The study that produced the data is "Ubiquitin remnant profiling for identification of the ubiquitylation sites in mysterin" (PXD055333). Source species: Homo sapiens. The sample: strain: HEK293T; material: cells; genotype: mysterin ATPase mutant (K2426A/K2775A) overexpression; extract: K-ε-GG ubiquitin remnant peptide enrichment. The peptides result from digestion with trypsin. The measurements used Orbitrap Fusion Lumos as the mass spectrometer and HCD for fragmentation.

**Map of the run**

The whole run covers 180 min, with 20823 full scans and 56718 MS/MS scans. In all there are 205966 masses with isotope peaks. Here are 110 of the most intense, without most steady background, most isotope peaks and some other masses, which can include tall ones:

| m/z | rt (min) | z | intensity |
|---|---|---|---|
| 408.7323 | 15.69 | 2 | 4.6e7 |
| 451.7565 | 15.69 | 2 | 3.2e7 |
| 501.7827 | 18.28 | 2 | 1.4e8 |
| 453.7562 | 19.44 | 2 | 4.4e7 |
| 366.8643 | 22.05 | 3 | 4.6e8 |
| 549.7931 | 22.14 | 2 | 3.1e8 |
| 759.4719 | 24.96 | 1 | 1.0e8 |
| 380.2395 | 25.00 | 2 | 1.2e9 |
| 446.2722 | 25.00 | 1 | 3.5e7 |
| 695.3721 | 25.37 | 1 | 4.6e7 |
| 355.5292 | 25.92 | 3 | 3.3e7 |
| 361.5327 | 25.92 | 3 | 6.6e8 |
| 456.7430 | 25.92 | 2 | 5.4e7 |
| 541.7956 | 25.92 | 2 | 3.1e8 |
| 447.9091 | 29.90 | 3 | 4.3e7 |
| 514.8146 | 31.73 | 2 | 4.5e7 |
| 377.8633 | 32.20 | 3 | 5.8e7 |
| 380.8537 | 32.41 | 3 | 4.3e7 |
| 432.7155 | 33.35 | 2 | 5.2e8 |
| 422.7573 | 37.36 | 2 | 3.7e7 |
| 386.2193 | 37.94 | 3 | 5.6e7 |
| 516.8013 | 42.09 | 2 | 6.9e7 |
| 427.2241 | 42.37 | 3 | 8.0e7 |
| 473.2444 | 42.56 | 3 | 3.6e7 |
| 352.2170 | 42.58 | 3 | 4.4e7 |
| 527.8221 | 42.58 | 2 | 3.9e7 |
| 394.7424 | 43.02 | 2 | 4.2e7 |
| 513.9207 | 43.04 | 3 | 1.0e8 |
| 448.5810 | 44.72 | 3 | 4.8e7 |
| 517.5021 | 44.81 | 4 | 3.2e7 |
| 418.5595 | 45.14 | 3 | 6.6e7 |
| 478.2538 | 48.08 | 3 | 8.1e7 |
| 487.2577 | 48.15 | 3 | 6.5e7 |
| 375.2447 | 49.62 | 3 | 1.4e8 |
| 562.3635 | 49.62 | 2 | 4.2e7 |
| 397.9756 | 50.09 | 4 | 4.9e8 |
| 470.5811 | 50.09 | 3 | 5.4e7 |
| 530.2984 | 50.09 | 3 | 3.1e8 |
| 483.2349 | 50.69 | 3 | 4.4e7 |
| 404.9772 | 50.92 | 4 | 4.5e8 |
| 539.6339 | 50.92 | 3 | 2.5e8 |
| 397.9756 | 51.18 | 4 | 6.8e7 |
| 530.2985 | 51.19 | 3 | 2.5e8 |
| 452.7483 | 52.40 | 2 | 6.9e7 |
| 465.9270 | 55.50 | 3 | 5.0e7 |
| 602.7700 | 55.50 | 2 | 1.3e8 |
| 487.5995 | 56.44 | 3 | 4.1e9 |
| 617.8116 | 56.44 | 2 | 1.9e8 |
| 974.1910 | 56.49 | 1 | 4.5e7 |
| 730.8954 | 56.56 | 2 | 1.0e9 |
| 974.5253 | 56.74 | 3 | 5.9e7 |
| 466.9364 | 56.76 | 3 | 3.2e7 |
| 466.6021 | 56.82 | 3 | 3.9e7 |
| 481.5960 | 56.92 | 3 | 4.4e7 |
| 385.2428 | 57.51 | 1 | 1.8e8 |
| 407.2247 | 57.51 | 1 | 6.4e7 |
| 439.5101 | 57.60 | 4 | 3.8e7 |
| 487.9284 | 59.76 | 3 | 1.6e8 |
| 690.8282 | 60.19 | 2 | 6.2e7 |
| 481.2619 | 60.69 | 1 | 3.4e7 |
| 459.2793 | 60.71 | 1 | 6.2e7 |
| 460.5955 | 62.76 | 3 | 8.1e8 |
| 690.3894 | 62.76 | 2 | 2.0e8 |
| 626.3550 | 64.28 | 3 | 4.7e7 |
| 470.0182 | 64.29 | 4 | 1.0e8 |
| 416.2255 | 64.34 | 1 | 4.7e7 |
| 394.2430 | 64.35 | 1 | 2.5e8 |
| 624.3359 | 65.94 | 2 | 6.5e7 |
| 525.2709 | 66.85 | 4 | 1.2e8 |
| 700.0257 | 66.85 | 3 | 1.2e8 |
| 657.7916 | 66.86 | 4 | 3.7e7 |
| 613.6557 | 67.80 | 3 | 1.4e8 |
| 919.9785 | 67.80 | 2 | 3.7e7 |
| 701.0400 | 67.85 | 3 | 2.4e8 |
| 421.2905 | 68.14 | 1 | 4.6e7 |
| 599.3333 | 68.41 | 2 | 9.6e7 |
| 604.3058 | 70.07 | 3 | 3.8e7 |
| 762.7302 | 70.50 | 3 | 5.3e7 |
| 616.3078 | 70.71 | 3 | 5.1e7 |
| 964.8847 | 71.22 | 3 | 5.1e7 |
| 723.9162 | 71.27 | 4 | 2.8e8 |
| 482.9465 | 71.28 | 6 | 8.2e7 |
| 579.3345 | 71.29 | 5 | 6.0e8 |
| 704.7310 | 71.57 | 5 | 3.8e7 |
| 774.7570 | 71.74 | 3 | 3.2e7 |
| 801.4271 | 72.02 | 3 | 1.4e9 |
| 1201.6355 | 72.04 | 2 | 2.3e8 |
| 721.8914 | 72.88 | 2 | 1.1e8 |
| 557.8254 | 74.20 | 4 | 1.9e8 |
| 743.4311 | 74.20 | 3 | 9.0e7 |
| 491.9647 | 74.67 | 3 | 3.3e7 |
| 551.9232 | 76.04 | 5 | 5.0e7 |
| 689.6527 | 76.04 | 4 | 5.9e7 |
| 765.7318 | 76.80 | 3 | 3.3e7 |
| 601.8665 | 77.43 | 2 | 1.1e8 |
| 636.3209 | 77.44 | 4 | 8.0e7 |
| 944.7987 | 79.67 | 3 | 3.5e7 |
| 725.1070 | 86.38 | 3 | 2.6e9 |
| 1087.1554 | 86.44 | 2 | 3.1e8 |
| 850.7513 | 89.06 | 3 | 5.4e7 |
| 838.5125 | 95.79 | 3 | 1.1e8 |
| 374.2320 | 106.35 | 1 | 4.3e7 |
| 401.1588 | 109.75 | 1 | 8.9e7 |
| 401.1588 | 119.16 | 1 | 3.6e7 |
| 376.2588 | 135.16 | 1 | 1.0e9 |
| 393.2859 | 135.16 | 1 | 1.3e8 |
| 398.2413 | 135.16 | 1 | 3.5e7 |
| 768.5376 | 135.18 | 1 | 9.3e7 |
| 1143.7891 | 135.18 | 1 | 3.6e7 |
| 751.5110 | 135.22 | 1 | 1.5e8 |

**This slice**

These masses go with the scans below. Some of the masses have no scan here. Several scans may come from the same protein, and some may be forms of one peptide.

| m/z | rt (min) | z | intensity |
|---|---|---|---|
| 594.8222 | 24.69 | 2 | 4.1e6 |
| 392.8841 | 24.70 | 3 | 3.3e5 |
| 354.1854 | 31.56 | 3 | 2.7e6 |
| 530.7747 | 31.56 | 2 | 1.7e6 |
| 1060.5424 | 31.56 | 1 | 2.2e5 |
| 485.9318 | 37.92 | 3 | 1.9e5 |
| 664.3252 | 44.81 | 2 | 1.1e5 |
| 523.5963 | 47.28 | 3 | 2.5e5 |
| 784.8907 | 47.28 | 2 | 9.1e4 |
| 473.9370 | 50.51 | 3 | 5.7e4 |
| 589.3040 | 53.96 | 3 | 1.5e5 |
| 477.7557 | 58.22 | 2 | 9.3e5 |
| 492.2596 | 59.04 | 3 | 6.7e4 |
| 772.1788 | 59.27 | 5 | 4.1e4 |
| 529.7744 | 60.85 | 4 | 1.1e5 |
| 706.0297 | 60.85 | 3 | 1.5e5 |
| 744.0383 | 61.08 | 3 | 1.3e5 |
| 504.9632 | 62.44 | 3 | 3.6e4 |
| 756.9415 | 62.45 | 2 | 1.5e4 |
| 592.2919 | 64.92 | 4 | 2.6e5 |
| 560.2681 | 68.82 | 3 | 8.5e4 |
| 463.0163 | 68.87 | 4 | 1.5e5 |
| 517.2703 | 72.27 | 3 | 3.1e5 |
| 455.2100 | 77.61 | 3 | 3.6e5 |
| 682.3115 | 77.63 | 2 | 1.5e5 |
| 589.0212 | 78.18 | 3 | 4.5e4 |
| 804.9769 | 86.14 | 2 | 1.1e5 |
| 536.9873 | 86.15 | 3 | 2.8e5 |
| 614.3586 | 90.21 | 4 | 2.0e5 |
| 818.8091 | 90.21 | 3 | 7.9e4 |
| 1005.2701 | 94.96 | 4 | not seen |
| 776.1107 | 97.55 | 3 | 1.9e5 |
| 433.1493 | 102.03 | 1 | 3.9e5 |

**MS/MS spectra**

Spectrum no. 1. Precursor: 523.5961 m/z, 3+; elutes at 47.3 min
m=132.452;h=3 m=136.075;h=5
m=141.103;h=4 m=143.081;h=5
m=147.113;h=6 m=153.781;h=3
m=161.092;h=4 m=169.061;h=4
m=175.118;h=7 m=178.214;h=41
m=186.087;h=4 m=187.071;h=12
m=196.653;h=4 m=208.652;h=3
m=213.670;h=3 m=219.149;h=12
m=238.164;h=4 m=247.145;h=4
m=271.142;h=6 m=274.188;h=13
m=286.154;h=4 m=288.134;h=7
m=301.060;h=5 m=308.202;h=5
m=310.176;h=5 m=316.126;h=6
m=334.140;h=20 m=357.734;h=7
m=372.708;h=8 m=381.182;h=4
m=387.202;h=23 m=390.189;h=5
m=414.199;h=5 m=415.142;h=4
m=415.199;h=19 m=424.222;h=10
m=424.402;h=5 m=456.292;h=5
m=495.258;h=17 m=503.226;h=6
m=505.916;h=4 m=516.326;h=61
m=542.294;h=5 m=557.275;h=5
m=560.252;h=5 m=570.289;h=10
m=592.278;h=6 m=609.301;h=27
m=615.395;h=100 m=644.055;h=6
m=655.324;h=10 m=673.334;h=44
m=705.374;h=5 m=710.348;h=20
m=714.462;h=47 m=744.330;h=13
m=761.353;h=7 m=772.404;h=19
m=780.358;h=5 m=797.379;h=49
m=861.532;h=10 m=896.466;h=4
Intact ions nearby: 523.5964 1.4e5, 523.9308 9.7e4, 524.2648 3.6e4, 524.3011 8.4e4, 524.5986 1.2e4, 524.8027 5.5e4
Best match: MK(gg)ELGVSTNANYK
Match confidence: 98%
Other contenders: n/a
Source protein: Ubiquitin-like domain-containing CTD phosphatase 1 (UBLCP1, Q8WVY7)
What each peak is: 797.38 -> y(7), 673.33 -> b(5), 609.30 -> y(5), 710.35 -> y(6), 772.40 -> b(6), 495.26 -> y(4), 655.32 -> b(5)-H2O, 424.22 -> y(3), 147.11 -> y(1), 592.28 -> y(5)-NH3, 503.23 -> b(3), 542.29 -> int K(gg)ELG, 310.18 -> y(2), 390.19 -> y(7)-H2O 2+, 780.36 -> y(7)-NH3, 136.08 -> Imm-Y

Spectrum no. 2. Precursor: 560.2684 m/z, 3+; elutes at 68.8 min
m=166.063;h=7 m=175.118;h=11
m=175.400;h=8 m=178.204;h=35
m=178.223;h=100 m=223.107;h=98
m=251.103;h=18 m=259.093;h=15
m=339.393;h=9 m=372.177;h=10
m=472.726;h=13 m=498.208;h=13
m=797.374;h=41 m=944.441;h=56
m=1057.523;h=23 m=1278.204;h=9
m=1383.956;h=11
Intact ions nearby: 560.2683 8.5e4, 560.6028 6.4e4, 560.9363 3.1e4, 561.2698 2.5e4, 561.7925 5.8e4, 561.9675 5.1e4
Best match: SYEEIIFGK(gg)YC(cam)R
Match confidence: 99%
Other contenders: n/a
Source protein: Transcription factor HIVEP2 (HIVEP2, P31629)
What each peak is: 223.11 -> a(2), 944.44 -> y(6), 797.37 -> y(5), 1057.52 -> y(7), 251.10 -> b(2), 259.09 -> int EE, 472.73 -> y(6) 2+, 498.21 -> y(3), 175.12 -> y(1), 372.18 -> int EEI

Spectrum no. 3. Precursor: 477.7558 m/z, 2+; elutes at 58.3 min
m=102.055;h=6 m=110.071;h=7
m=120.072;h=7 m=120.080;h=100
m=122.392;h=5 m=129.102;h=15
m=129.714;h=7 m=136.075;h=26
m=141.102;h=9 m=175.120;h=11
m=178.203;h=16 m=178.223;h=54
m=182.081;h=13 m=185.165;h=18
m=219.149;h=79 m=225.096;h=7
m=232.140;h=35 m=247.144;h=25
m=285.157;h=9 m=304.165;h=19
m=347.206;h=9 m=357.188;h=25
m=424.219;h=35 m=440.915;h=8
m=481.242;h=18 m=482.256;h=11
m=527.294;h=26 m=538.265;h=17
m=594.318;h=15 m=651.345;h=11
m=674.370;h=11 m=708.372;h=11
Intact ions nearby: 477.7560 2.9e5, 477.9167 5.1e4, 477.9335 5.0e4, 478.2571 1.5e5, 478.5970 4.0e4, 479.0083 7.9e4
Best match: VFGINK(gg)Y
Match confidence: 99%
Other contenders: n/a
Source protein: ORM1-like protein 2 (ORMDL2, Q53FV1)
What each peak is: 120.08 -> Imm-F, 219.15 -> a(2), 424.22 -> y(2), 527.29 -> int GINK(gg), 136.08 -> Imm-Y, 357.19 -> int NK(gg), 247.14 -> b(2), 304.17 -> b(3), 538.27 -> y(3), 182.08 -> y(1), 708.37 -> y(5), 651.35 -> y(4), 285.16 -> int GIN

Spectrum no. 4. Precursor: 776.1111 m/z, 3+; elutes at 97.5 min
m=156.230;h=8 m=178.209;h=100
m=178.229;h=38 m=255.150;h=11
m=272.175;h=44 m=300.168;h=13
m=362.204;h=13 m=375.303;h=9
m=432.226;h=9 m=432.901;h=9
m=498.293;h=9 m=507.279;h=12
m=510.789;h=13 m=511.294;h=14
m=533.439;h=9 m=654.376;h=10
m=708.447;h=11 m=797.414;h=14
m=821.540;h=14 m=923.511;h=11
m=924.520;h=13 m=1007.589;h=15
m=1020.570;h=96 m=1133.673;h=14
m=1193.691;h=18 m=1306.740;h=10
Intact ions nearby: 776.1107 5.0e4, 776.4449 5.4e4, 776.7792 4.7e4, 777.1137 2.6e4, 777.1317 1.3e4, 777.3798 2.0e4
Best match: WLGEPIK(gg)AAILPTSIFLTNK
Match confidence: 90%
Other contenders: n/a
Source protein: Protein arginine N-methyltransferase 5 (PRMT5, O14744)
What each peak is: 1020.57 -> y(9), 272.18 -> a(2), 1193.69 -> b(10), 511.29 -> y(9) 2+ isotope, 1133.67 -> y(10), 300.17 -> b(2), 510.79 -> y(9) 2+, 362.20 -> y(3), 923.51 -> y(8), 1306.74 -> b(11)

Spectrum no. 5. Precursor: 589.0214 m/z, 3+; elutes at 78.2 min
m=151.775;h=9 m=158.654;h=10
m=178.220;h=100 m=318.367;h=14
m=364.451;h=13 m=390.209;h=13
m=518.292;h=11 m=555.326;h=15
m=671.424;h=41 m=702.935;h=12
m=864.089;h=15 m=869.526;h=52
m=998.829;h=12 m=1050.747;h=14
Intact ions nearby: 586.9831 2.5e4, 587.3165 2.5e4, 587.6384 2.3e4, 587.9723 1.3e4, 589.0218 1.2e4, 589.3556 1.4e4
Best match: RGLIDVK(gg)PLGVIWGK
Match confidence: 60%
Other contenders: n/a
Source protein: Ubiquitin-like domain-containing CTD phosphatase 1 (UBLCP1, Q8WVY7), if the peptide is right
What each peak is: 869.53 -> y(8), 555.33 -> b(5), 390.21 -> y(3)

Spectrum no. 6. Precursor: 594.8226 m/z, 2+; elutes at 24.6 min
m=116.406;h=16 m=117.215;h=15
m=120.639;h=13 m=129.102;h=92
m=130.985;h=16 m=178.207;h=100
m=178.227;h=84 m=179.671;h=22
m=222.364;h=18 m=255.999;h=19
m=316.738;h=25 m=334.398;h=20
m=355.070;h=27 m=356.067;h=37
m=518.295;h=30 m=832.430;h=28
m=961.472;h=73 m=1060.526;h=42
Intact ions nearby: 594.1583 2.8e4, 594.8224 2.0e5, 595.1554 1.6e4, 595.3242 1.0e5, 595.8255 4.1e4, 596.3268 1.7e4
Best match: KVEQWK(gg)EK
Match confidence: 70%
Other contenders: KVEQWKEK(gg) - 25%
Source protein: Polycomb group protein ASXL1 (ASXL1, Q8IXJ9)
What each peak is for the first candidate: 129.10 -> y(1)-H2O, 961.47 -> y(6), 1060.53 -> y(7), 518.30 -> y(3), 832.43 -> y(5)

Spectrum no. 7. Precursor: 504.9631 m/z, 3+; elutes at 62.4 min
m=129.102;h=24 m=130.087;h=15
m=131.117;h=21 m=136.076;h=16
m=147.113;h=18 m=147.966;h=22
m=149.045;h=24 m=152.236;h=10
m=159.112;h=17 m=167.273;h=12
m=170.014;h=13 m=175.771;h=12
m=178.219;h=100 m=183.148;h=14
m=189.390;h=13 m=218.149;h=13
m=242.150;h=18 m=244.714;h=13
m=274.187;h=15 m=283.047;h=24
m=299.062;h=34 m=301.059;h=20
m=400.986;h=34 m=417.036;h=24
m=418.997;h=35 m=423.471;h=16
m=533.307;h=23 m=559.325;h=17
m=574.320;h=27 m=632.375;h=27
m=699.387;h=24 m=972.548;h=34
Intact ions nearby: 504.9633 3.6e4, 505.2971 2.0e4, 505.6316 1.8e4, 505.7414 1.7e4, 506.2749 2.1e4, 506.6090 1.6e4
Best match: LQSVLGK(gg)VNEIAK
Match confidence: 90%
Other contenders: n/a
Source protein: Dynactin subunit 2 (DCTN2, Q13561)
What each peak is: 972.55 -> y(8), 574.32 -> y(5), 129.10 -> y(1)-H2O, 242.15 -> b(2), 147.11 -> y(1), 130.09 -> y(1)-NH3, 218.15 -> y(2)

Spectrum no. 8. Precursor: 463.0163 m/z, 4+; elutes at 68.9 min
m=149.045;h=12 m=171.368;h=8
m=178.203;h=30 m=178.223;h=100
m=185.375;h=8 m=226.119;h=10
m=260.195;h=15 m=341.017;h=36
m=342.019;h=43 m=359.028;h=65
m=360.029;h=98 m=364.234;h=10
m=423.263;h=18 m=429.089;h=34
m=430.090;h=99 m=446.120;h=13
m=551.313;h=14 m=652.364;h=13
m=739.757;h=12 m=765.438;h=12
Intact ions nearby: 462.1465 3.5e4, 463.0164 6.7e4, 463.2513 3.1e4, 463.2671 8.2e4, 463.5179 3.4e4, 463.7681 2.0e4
Best match: DK(gg)DKELLKLTQYLK
Match confidence: 35%
Other contenders: DKDKELLK(gg)LTQYLK - 35%; DKDK(gg)ELLKLTQYLK - 20%
Source protein: Ubiquitin-like domain-containing CTD phosphatase 1 (UBLCP1, Q8WVY7)
What each peak is for the first candidate: 423.26 -> y(3), 260.20 -> y(2), 551.31 -> y(4), 652.36 -> y(5), 765.44 -> y(6)

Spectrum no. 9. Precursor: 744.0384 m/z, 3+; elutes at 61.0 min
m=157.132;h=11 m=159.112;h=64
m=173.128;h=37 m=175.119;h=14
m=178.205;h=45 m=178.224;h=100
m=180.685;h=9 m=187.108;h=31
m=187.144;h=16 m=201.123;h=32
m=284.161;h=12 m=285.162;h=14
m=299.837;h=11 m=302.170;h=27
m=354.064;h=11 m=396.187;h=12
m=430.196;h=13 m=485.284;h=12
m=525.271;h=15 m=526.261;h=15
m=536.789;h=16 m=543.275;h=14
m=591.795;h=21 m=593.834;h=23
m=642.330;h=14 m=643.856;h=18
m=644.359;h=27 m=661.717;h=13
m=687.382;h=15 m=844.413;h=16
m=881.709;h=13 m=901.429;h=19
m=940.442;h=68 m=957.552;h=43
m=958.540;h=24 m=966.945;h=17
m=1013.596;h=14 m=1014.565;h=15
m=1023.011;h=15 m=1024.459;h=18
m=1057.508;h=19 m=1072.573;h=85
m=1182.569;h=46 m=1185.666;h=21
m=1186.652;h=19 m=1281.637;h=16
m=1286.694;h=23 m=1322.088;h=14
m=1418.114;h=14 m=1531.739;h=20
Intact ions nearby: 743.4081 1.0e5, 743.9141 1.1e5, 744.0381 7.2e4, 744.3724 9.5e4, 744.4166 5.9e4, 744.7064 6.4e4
Best match: SVENLGVSYVK(gg)GTEQYQSK
Match confidence: 90%
Other contenders: n/a
Source protein: DNA primase large subunit (PRIM2, P49643)
What each peak is: 940.44 -> y(8), 159.11 -> a(2), 1182.57 -> y(9), 187.11 -> b(2), 591.80 -> y(9) 2+, 1531.74 -> y(12), 1281.64 -> y(10), 844.41 -> y(14) 2+, 525.27 -> y(4), 543.28 -> b(5), 430.20 -> b(4)

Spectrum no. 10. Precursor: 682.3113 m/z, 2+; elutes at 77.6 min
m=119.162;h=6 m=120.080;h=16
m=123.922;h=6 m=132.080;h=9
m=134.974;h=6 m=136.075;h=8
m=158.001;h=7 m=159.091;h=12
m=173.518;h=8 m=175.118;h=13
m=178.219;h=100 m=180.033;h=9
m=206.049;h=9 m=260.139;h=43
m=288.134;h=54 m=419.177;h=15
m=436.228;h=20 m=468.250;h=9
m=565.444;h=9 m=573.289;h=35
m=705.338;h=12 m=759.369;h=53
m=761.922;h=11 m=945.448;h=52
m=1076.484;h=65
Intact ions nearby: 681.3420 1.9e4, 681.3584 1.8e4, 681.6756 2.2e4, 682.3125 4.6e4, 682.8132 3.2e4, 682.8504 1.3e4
Best match: TWMWWHNFR
Match confidence: 99%
Other contenders: n/a
Source protein: Protein arginine N-methyltransferase 5 (PRMT5, O14744)
What each peak is: 1076.48 -> y(7), 288.13 -> b(2), 759.37 -> y(5), 945.45 -> y(6), 260.14 -> a(2), 573.29 -> y(4), 436.23 -> y(3), 120.08 -> Imm-F, 419.18 -> b(3), 175.12 -> y(1), 159.09 -> Imm-W

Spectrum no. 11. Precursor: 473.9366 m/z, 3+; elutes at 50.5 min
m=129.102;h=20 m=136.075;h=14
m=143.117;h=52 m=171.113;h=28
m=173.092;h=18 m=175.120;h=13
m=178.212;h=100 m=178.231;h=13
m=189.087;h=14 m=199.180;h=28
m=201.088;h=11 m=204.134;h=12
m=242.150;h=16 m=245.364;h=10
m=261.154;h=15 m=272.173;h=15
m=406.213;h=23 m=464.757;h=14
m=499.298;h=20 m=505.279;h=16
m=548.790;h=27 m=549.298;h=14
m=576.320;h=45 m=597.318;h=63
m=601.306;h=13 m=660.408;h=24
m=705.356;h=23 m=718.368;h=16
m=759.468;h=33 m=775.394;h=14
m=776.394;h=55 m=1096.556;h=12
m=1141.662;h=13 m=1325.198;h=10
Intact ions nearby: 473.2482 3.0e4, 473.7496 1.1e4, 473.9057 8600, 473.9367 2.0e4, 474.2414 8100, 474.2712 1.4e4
Best match: ILPPEK(gg)EGGLPR
Match confidence: 90%
Other contenders: n/a
Source protein: Plasma membrane calcium-transporting ATPase 1 (ATP2B1, P20020) (or a close relative)
What each peak is: 597.32 -> y(10) 2+, 199.18 -> a(2), 548.79 -> y(9) 2+, 499.30 -> y(5), 272.17 -> y(2), 175.12 -> y(1), 1096.56 -> y(9)

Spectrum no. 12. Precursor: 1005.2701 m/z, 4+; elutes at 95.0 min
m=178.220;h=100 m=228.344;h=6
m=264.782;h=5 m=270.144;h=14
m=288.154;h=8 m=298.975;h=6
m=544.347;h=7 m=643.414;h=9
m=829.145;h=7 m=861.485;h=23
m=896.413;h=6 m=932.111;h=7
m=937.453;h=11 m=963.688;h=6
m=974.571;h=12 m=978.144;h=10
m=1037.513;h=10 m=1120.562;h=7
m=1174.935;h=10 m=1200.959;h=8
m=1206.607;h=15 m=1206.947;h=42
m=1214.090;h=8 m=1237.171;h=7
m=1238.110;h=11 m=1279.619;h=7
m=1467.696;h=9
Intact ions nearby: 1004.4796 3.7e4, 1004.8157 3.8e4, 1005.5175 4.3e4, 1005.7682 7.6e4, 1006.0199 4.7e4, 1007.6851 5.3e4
Best match: LSSLPFQK(gg)IQHSITAQDHQPTPDSC(cam)IISMVVGQLK
Match confidence: 60%
Other contenders: n/a
Source protein: Nuclear transport factor 2 (NUTF2, P61970), if the peptide is right
What each peak is: 1206.95 -> y(31) 3+ isotope, 861.49 -> y(8), 1206.61 -> y(31) 3+, 270.14 -> b(3)-H2O, 974.57 -> y(9), 643.41 -> y(6), 288.15 -> b(3), 544.35 -> y(5)

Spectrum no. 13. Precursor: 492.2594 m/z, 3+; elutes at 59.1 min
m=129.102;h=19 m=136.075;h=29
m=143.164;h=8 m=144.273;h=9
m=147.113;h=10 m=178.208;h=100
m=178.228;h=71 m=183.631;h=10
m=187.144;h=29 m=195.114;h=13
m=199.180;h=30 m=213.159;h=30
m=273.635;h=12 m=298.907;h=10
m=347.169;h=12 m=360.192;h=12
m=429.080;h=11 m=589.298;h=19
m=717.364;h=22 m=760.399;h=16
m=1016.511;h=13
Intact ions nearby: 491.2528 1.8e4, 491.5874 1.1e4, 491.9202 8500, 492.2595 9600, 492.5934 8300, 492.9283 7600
Best match: not identified

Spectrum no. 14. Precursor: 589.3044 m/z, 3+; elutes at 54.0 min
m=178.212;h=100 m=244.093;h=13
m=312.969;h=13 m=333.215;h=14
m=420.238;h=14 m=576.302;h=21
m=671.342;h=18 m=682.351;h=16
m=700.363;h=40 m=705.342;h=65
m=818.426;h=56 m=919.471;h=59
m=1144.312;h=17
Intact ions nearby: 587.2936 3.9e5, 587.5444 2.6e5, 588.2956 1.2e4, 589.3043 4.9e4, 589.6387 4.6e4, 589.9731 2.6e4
Best match: LK(gg)ENTFTIENESVK
Match confidence: 90%
Other contenders: n/a
Source protein: Elongator complex protein 2 (ELP2, Q6IA86)
What each peak is: 705.34 -> y(6), 919.47 -> y(8), 818.43 -> y(7), 700.36 -> b(5), 576.30 -> y(5), 682.35 -> b(5)-H2O, 333.22 -> y(3), 244.09 -> int EN

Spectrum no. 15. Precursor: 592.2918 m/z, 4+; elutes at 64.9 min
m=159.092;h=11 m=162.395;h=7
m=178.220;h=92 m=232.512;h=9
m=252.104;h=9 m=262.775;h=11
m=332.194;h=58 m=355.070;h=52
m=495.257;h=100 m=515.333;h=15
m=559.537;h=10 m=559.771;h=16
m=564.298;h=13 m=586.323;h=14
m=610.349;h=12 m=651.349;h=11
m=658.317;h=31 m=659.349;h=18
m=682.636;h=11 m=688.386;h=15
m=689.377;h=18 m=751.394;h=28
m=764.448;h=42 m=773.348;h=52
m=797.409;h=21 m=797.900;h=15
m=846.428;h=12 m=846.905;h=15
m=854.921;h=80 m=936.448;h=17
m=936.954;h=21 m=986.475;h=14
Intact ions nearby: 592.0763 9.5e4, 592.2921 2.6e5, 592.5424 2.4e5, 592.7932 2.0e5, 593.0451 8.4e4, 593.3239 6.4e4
Best match: K(gg)VEQWKEKFFEDYYGQK
Match confidence: 40%
Other contenders: KVEQWKEK(gg)FFEDYYGQK - 30%; KVEQWK(gg)EKFFEDYYGQK - 15%
Source protein: Polycomb group protein ASXL1 (ASXL1, Q8IXJ9)
What each peak is for the first candidate: 495.26 -> y(4), 854.92 -> b(12) 2+, 332.19 -> y(3), 773.35 -> y(6), 658.32 -> y(5), 936.95 -> b(13) 2+ isotope, 797.41 -> b(11) 2+, 659.35 -> b(9) 2+, 936.45 -> b(13) 2+, 159.09 -> Imm-W

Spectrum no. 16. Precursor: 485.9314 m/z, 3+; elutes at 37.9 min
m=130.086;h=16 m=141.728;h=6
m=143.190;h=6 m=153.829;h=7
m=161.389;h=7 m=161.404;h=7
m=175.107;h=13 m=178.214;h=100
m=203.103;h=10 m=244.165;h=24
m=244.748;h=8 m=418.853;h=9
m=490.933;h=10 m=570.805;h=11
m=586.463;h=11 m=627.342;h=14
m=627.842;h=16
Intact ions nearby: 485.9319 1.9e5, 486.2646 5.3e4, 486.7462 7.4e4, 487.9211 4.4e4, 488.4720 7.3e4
Best match: TTIESHTK(gg)SLPK
Match confidence: 90%
Other contenders: n/a
Source protein: Nuclear pore complex protein Nup214 (NUP214, P35658)
What each peak is: 244.17 -> y(2), 130.09 -> y(1)-NH3, 627.84 -> y(10) 2+ isotope, 627.34 -> y(10) 2+, 175.11 -> a(2), 570.81 -> y(9) 2+, 203.10 -> b(2)

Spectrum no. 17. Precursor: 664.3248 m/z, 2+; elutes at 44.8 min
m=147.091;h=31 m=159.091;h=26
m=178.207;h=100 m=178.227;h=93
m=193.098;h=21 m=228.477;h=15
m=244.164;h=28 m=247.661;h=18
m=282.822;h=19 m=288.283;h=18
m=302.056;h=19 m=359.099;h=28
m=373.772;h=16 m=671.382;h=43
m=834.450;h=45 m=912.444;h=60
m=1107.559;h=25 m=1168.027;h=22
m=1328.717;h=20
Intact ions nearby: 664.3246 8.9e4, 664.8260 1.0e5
Best match: GYSWYK(gg)GQPK
Match confidence: 90%
Other contenders: n/a
Source protein: Zinc finger CCHC domain-containing protein 3 (ZCCHC3, Q9NUD5)
What each peak is: 834.45 -> y(6), 671.38 -> y(5), 244.16 -> y(2), 159.09 -> Imm-W, 1107.56 -> y(8), 193.10 -> a(2)

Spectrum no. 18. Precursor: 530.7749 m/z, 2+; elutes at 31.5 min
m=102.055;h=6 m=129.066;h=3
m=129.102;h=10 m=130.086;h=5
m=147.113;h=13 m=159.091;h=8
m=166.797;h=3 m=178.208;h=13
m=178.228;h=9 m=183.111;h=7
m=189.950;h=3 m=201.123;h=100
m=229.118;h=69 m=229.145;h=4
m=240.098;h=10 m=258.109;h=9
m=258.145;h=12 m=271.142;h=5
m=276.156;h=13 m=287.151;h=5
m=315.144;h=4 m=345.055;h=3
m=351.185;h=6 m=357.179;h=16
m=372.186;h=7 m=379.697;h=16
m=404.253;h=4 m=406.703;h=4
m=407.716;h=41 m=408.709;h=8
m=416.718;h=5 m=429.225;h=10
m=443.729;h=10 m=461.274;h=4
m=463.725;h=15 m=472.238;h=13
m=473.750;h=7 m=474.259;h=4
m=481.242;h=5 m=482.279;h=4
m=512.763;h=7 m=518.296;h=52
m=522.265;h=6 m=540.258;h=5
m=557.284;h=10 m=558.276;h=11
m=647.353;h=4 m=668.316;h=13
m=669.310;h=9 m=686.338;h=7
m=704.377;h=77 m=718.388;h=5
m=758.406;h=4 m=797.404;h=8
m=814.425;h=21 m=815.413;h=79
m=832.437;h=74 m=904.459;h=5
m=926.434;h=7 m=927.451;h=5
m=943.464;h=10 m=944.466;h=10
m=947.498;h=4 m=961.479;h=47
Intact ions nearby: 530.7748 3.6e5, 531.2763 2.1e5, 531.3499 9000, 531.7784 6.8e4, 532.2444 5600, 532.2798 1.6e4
Best match: VEQWK(gg)EK
Match confidence: 99%
Other contenders: n/a
Source protein: Polycomb group protein ASXL1 (ASXL1, Q8IXJ9)
What each peak is: 201.12 -> a(2), 815.41 -> y(5)-NH3, 704.38 -> y(4), 832.44 -> y(5), 229.12 -> b(2), 518.30 -> y(3), 961.48 -> y(6), 407.72 -> y(5)-H2O 2+, 814.43 -> y(5)-H2O, 357.18 -> b(3), 276.16 -> y(2), 147.11 -> y(1), 472.24 -> y(6)-H2O 2+, 258.15 -> y(2)-H2O, 944.47 -> y(6)-NH3, 240.10 -> int EQ-H2O, 557.28 -> int QWK(gg), 943.46 -> y(6)-H2O, 429.23 -> int WK(gg), 129.10 -> y(1)-H2O, 258.11 -> int EQ, 159.09 -> Imm-W, 372.19 -> int K(gg)E, 102.06 -> Imm-E, 522.27 -> precursor-NH3 2+, 481.24 -> y(6) 2+, 130.09 -> y(1)-NH3, 287.15 -> int QW-CO, 416.72 -> y(5) 2+, 315.14 -> int QW

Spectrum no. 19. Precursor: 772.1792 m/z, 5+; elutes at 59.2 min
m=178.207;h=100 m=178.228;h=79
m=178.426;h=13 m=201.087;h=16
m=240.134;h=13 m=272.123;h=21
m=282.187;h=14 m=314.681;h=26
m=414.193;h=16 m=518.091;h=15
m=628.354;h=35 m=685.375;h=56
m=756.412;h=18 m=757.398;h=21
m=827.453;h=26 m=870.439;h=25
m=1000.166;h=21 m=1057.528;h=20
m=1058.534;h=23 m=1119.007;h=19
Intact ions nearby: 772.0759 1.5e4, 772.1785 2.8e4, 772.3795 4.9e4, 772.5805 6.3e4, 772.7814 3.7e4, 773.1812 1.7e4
Best match: AEAAAAAMATPARPGEAEDAAERPLQDEPAAAAGPGK(gg)GR
Match confidence: 60%
Other contenders: n/a
Source protein: Zinc finger CCHC domain-containing protein 3 (ZCCHC3, Q9NUD5), if the peptide is right
What each peak is: 685.38 -> y(6), 628.35 -> y(5), 314.68 -> y(5) 2+, 827.45 -> y(8), 1000.17 -> y(29) 3+, 272.12 -> b(3), 1057.53 -> y(31) 3+, 756.41 -> y(7), 201.09 -> b(2), 240.13 -> int PAA

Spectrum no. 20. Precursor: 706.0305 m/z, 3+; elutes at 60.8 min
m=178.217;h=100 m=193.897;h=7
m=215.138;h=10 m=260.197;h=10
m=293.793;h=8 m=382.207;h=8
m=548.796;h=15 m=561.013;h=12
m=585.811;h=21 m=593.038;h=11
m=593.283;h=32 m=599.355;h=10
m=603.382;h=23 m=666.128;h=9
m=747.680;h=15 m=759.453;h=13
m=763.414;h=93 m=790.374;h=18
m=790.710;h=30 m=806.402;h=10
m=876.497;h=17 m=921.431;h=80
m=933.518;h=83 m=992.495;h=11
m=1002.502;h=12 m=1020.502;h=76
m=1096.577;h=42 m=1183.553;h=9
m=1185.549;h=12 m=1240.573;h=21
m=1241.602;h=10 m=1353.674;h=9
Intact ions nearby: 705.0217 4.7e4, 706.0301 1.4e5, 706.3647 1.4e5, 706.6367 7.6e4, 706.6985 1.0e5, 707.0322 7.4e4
Best match: KIQESYGDVYGIC(cam)TK(gg)LK
Match confidence: 98%
Other contenders: n/a
Source protein: Plasma membrane calcium-transporting ATPase 1 (ATP2B1, P20020)
What each peak is: 763.41 -> y(5), 933.52 -> y(7), 921.43 -> b(8), 1020.50 -> b(9), 1096.58 -> y(8), 603.38 -> y(4), 1240.57 -> b(11), 876.50 -> y(6), 548.80 -> y(8) 2+, 1002.50 -> b(9)-H2O, 806.40 -> b(7), 260.20 -> y(2), 1353.67 -> b(12), 1183.55 -> b(10), 382.21 -> y(5) 2+

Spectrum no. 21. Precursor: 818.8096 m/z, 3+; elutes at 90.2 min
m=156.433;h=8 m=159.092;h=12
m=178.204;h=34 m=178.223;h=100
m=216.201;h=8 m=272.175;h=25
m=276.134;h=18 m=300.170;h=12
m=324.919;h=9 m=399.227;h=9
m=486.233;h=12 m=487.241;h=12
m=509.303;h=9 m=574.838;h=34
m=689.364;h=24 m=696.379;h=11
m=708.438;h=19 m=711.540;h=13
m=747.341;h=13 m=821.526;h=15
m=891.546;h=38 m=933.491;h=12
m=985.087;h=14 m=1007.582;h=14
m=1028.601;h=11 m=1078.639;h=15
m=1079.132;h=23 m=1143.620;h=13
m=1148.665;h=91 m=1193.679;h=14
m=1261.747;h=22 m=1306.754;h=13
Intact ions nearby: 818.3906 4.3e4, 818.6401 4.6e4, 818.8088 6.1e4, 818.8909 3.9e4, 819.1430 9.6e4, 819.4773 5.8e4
Relative to scan 4, this peptide measures about 128.10 Da heavier. Recurring here: scan 4's b(2), b(10) and b(11). Moved by the same mass, divided by the ion's charge: scan 4's y(9) to 1148.67 (y(10) here), y(9) 2+ to 574.84 (y(10) 2+ here), y(10) to 1261.75 (y(11) here).
Best match: WLGEPIK(gg)AAILPTSIFLTNKK
Match confidence: 90%
Other contenders: n/a
Source protein: Protein arginine N-methyltransferase 5 (PRMT5, O14744)
What each peak is: 1148.67 -> y(10), 574.84 -> y(10) 2+, 272.18 -> a(2), 1261.75 -> y(11), 708.44 -> int PIK(gg)AAI, 985.09 -> y(17) 2+, 1193.68 -> b(10), 1306.75 -> b(11), 486.23 -> b(4), 159.09 -> Imm-W, 300.17 -> b(2), 696.38 -> b(6), 399.23 -> int LPTS

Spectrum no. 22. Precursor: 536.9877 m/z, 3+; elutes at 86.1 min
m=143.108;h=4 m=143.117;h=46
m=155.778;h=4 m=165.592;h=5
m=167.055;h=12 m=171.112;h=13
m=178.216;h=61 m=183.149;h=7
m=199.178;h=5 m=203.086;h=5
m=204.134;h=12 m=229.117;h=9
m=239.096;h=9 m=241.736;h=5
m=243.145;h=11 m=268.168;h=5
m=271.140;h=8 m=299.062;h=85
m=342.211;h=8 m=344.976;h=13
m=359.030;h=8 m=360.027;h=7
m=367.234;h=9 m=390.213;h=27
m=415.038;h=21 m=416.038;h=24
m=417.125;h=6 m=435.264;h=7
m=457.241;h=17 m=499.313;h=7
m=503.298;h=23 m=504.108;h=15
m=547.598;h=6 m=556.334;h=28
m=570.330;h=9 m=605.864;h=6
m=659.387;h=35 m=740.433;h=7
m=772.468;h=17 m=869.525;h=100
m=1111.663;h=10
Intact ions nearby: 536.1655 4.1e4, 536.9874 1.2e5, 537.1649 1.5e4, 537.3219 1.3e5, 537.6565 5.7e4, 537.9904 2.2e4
Best match: GLIDVK(gg)PLGVIWGK
Match confidence: 99%
Other contenders: n/a
Source protein: Ubiquitin-like domain-containing CTD phosphatase 1 (UBLCP1, Q8WVY7)
What each peak is: 869.53 -> y(8), 143.12 -> a(2), 659.39 -> y(6), 556.33 -> y(9) 2+, 390.21 -> y(3), 503.30 -> y(4), 772.47 -> y(7), 457.24 -> int DVK(gg), 171.11 -> b(2), 204.13 -> y(2), 1111.66 -> y(9), 367.23 -> int PLGV, 229.12 -> int ID, 342.21 -> int VK(gg), 435.26 -> y(8) 2+, 740.43 -> b(6), 605.86 -> y(10) 2+

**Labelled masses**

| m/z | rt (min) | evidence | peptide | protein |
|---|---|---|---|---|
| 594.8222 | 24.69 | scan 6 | KVEQWK(gg)EK (site uncertain) | ASXL1 |
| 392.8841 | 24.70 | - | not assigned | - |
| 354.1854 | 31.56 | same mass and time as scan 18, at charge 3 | VEQWK(gg)EK | ASXL1 |
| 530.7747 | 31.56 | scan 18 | VEQWK(gg)EK | ASXL1 |
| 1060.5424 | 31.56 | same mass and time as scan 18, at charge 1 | VEQWK(gg)EK | ASXL1 |
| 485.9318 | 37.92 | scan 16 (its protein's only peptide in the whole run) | TTIESHTK(gg)SLPK | NUP214 (rests on one peptide) |
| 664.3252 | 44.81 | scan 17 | GYSWYK(gg)GQPK | ZCCHC3 |
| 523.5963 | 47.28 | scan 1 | MK(gg)ELGVSTNANYK | UBLCP1 |
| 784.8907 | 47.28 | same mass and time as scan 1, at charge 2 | MK(gg)ELGVSTNANYK | UBLCP1 |
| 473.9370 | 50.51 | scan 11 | ILPPEK(gg)EGGLPR | ATP2B1 (or a close relative) |
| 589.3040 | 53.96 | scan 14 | LK(gg)ENTFTIENESVK | ELP2 |
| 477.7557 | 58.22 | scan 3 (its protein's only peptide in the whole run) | VFGINK(gg)Y | ORMDL2 (rests on one peptide) |
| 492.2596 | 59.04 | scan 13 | not assigned | - |
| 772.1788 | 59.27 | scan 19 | AEAAAAAMATPARPGEAEDAAERPLQDEPAAAAGPGK(gg)GR (uncertain) | ZCCHC3, if the peptide is right |
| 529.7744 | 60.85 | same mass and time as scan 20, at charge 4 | KIQESYGDVYGIC(cam)TK(gg)LK | ATP2B1 |
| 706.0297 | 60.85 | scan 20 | KIQESYGDVYGIC(cam)TK(gg)LK | ATP2B1 |
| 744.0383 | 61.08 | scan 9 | SVENLGVSYVK(gg)GTEQYQSK | PRIM2 |
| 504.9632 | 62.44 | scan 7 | LQSVLGK(gg)VNEIAK | DCTN2 |
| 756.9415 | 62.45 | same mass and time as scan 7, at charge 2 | LQSVLGK(gg)VNEIAK | DCTN2 |
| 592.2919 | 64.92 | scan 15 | K(gg)VEQWKEKFFEDYYGQK (site uncertain) | ASXL1 |
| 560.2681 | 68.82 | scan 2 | SYEEIIFGK(gg)YC(cam)R | HIVEP2 |
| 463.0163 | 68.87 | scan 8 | DK(gg)DKELLKLTQYLK (site uncertain) | UBLCP1 |
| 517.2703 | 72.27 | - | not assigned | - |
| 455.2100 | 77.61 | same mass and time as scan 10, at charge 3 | TWMWWHNFR | PRMT5 |
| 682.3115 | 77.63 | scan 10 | TWMWWHNFR | PRMT5 |
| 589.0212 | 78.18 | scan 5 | RGLIDVK(gg)PLGVIWGK (uncertain) | UBLCP1, if the peptide is right |
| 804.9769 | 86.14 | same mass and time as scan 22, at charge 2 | GLIDVK(gg)PLGVIWGK | UBLCP1 |
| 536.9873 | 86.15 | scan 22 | GLIDVK(gg)PLGVIWGK | UBLCP1 |
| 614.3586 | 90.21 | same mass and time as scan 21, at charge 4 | WLGEPIK(gg)AAILPTSIFLTNKK | PRMT5 |
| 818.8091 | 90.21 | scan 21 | WLGEPIK(gg)AAILPTSIFLTNKK | PRMT5 |
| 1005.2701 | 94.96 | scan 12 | LSSLPFQK(gg)IQHSITAQDHQPTPDSC(cam)IISMVVGQLK (uncertain) | NUTF2, if the peptide is right |
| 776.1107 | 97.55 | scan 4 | WLGEPIK(gg)AAILPTSIFLTNK | PRMT5 |
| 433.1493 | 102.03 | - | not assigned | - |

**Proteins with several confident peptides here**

- Scans 1, 8 and 22: 3 peptides of Ubiquitin-like domain-containing CTD phosphatase 1 (UBLCP1, Q8WVY7). These scans cover residues 194-206, 225-238 and 279-292 of its 318 residues. Scan 5 may belong here too.
- Scans 4, 10 and 21: 3 peptides of Protein arginine N-methyltransferase 5 (PRMT5, O14744). These scans cover residues 185-193 and 221-241 of its 637 residues.
- Scans 6, 15 and 18: 3 peptides of Polycomb group protein ASXL1 (ASXL1, Q8IXJ9). These scans cover residues 346-362 of its 1541 residues.
- Scans 11 and 20: 2 peptides of Plasma membrane calcium-transporting ATPase 1 (ATP2B1, P20020). These scans cover residues 48-64 and 528-539 of its 1220 residues. 1 of the peptides could also come from a close relative.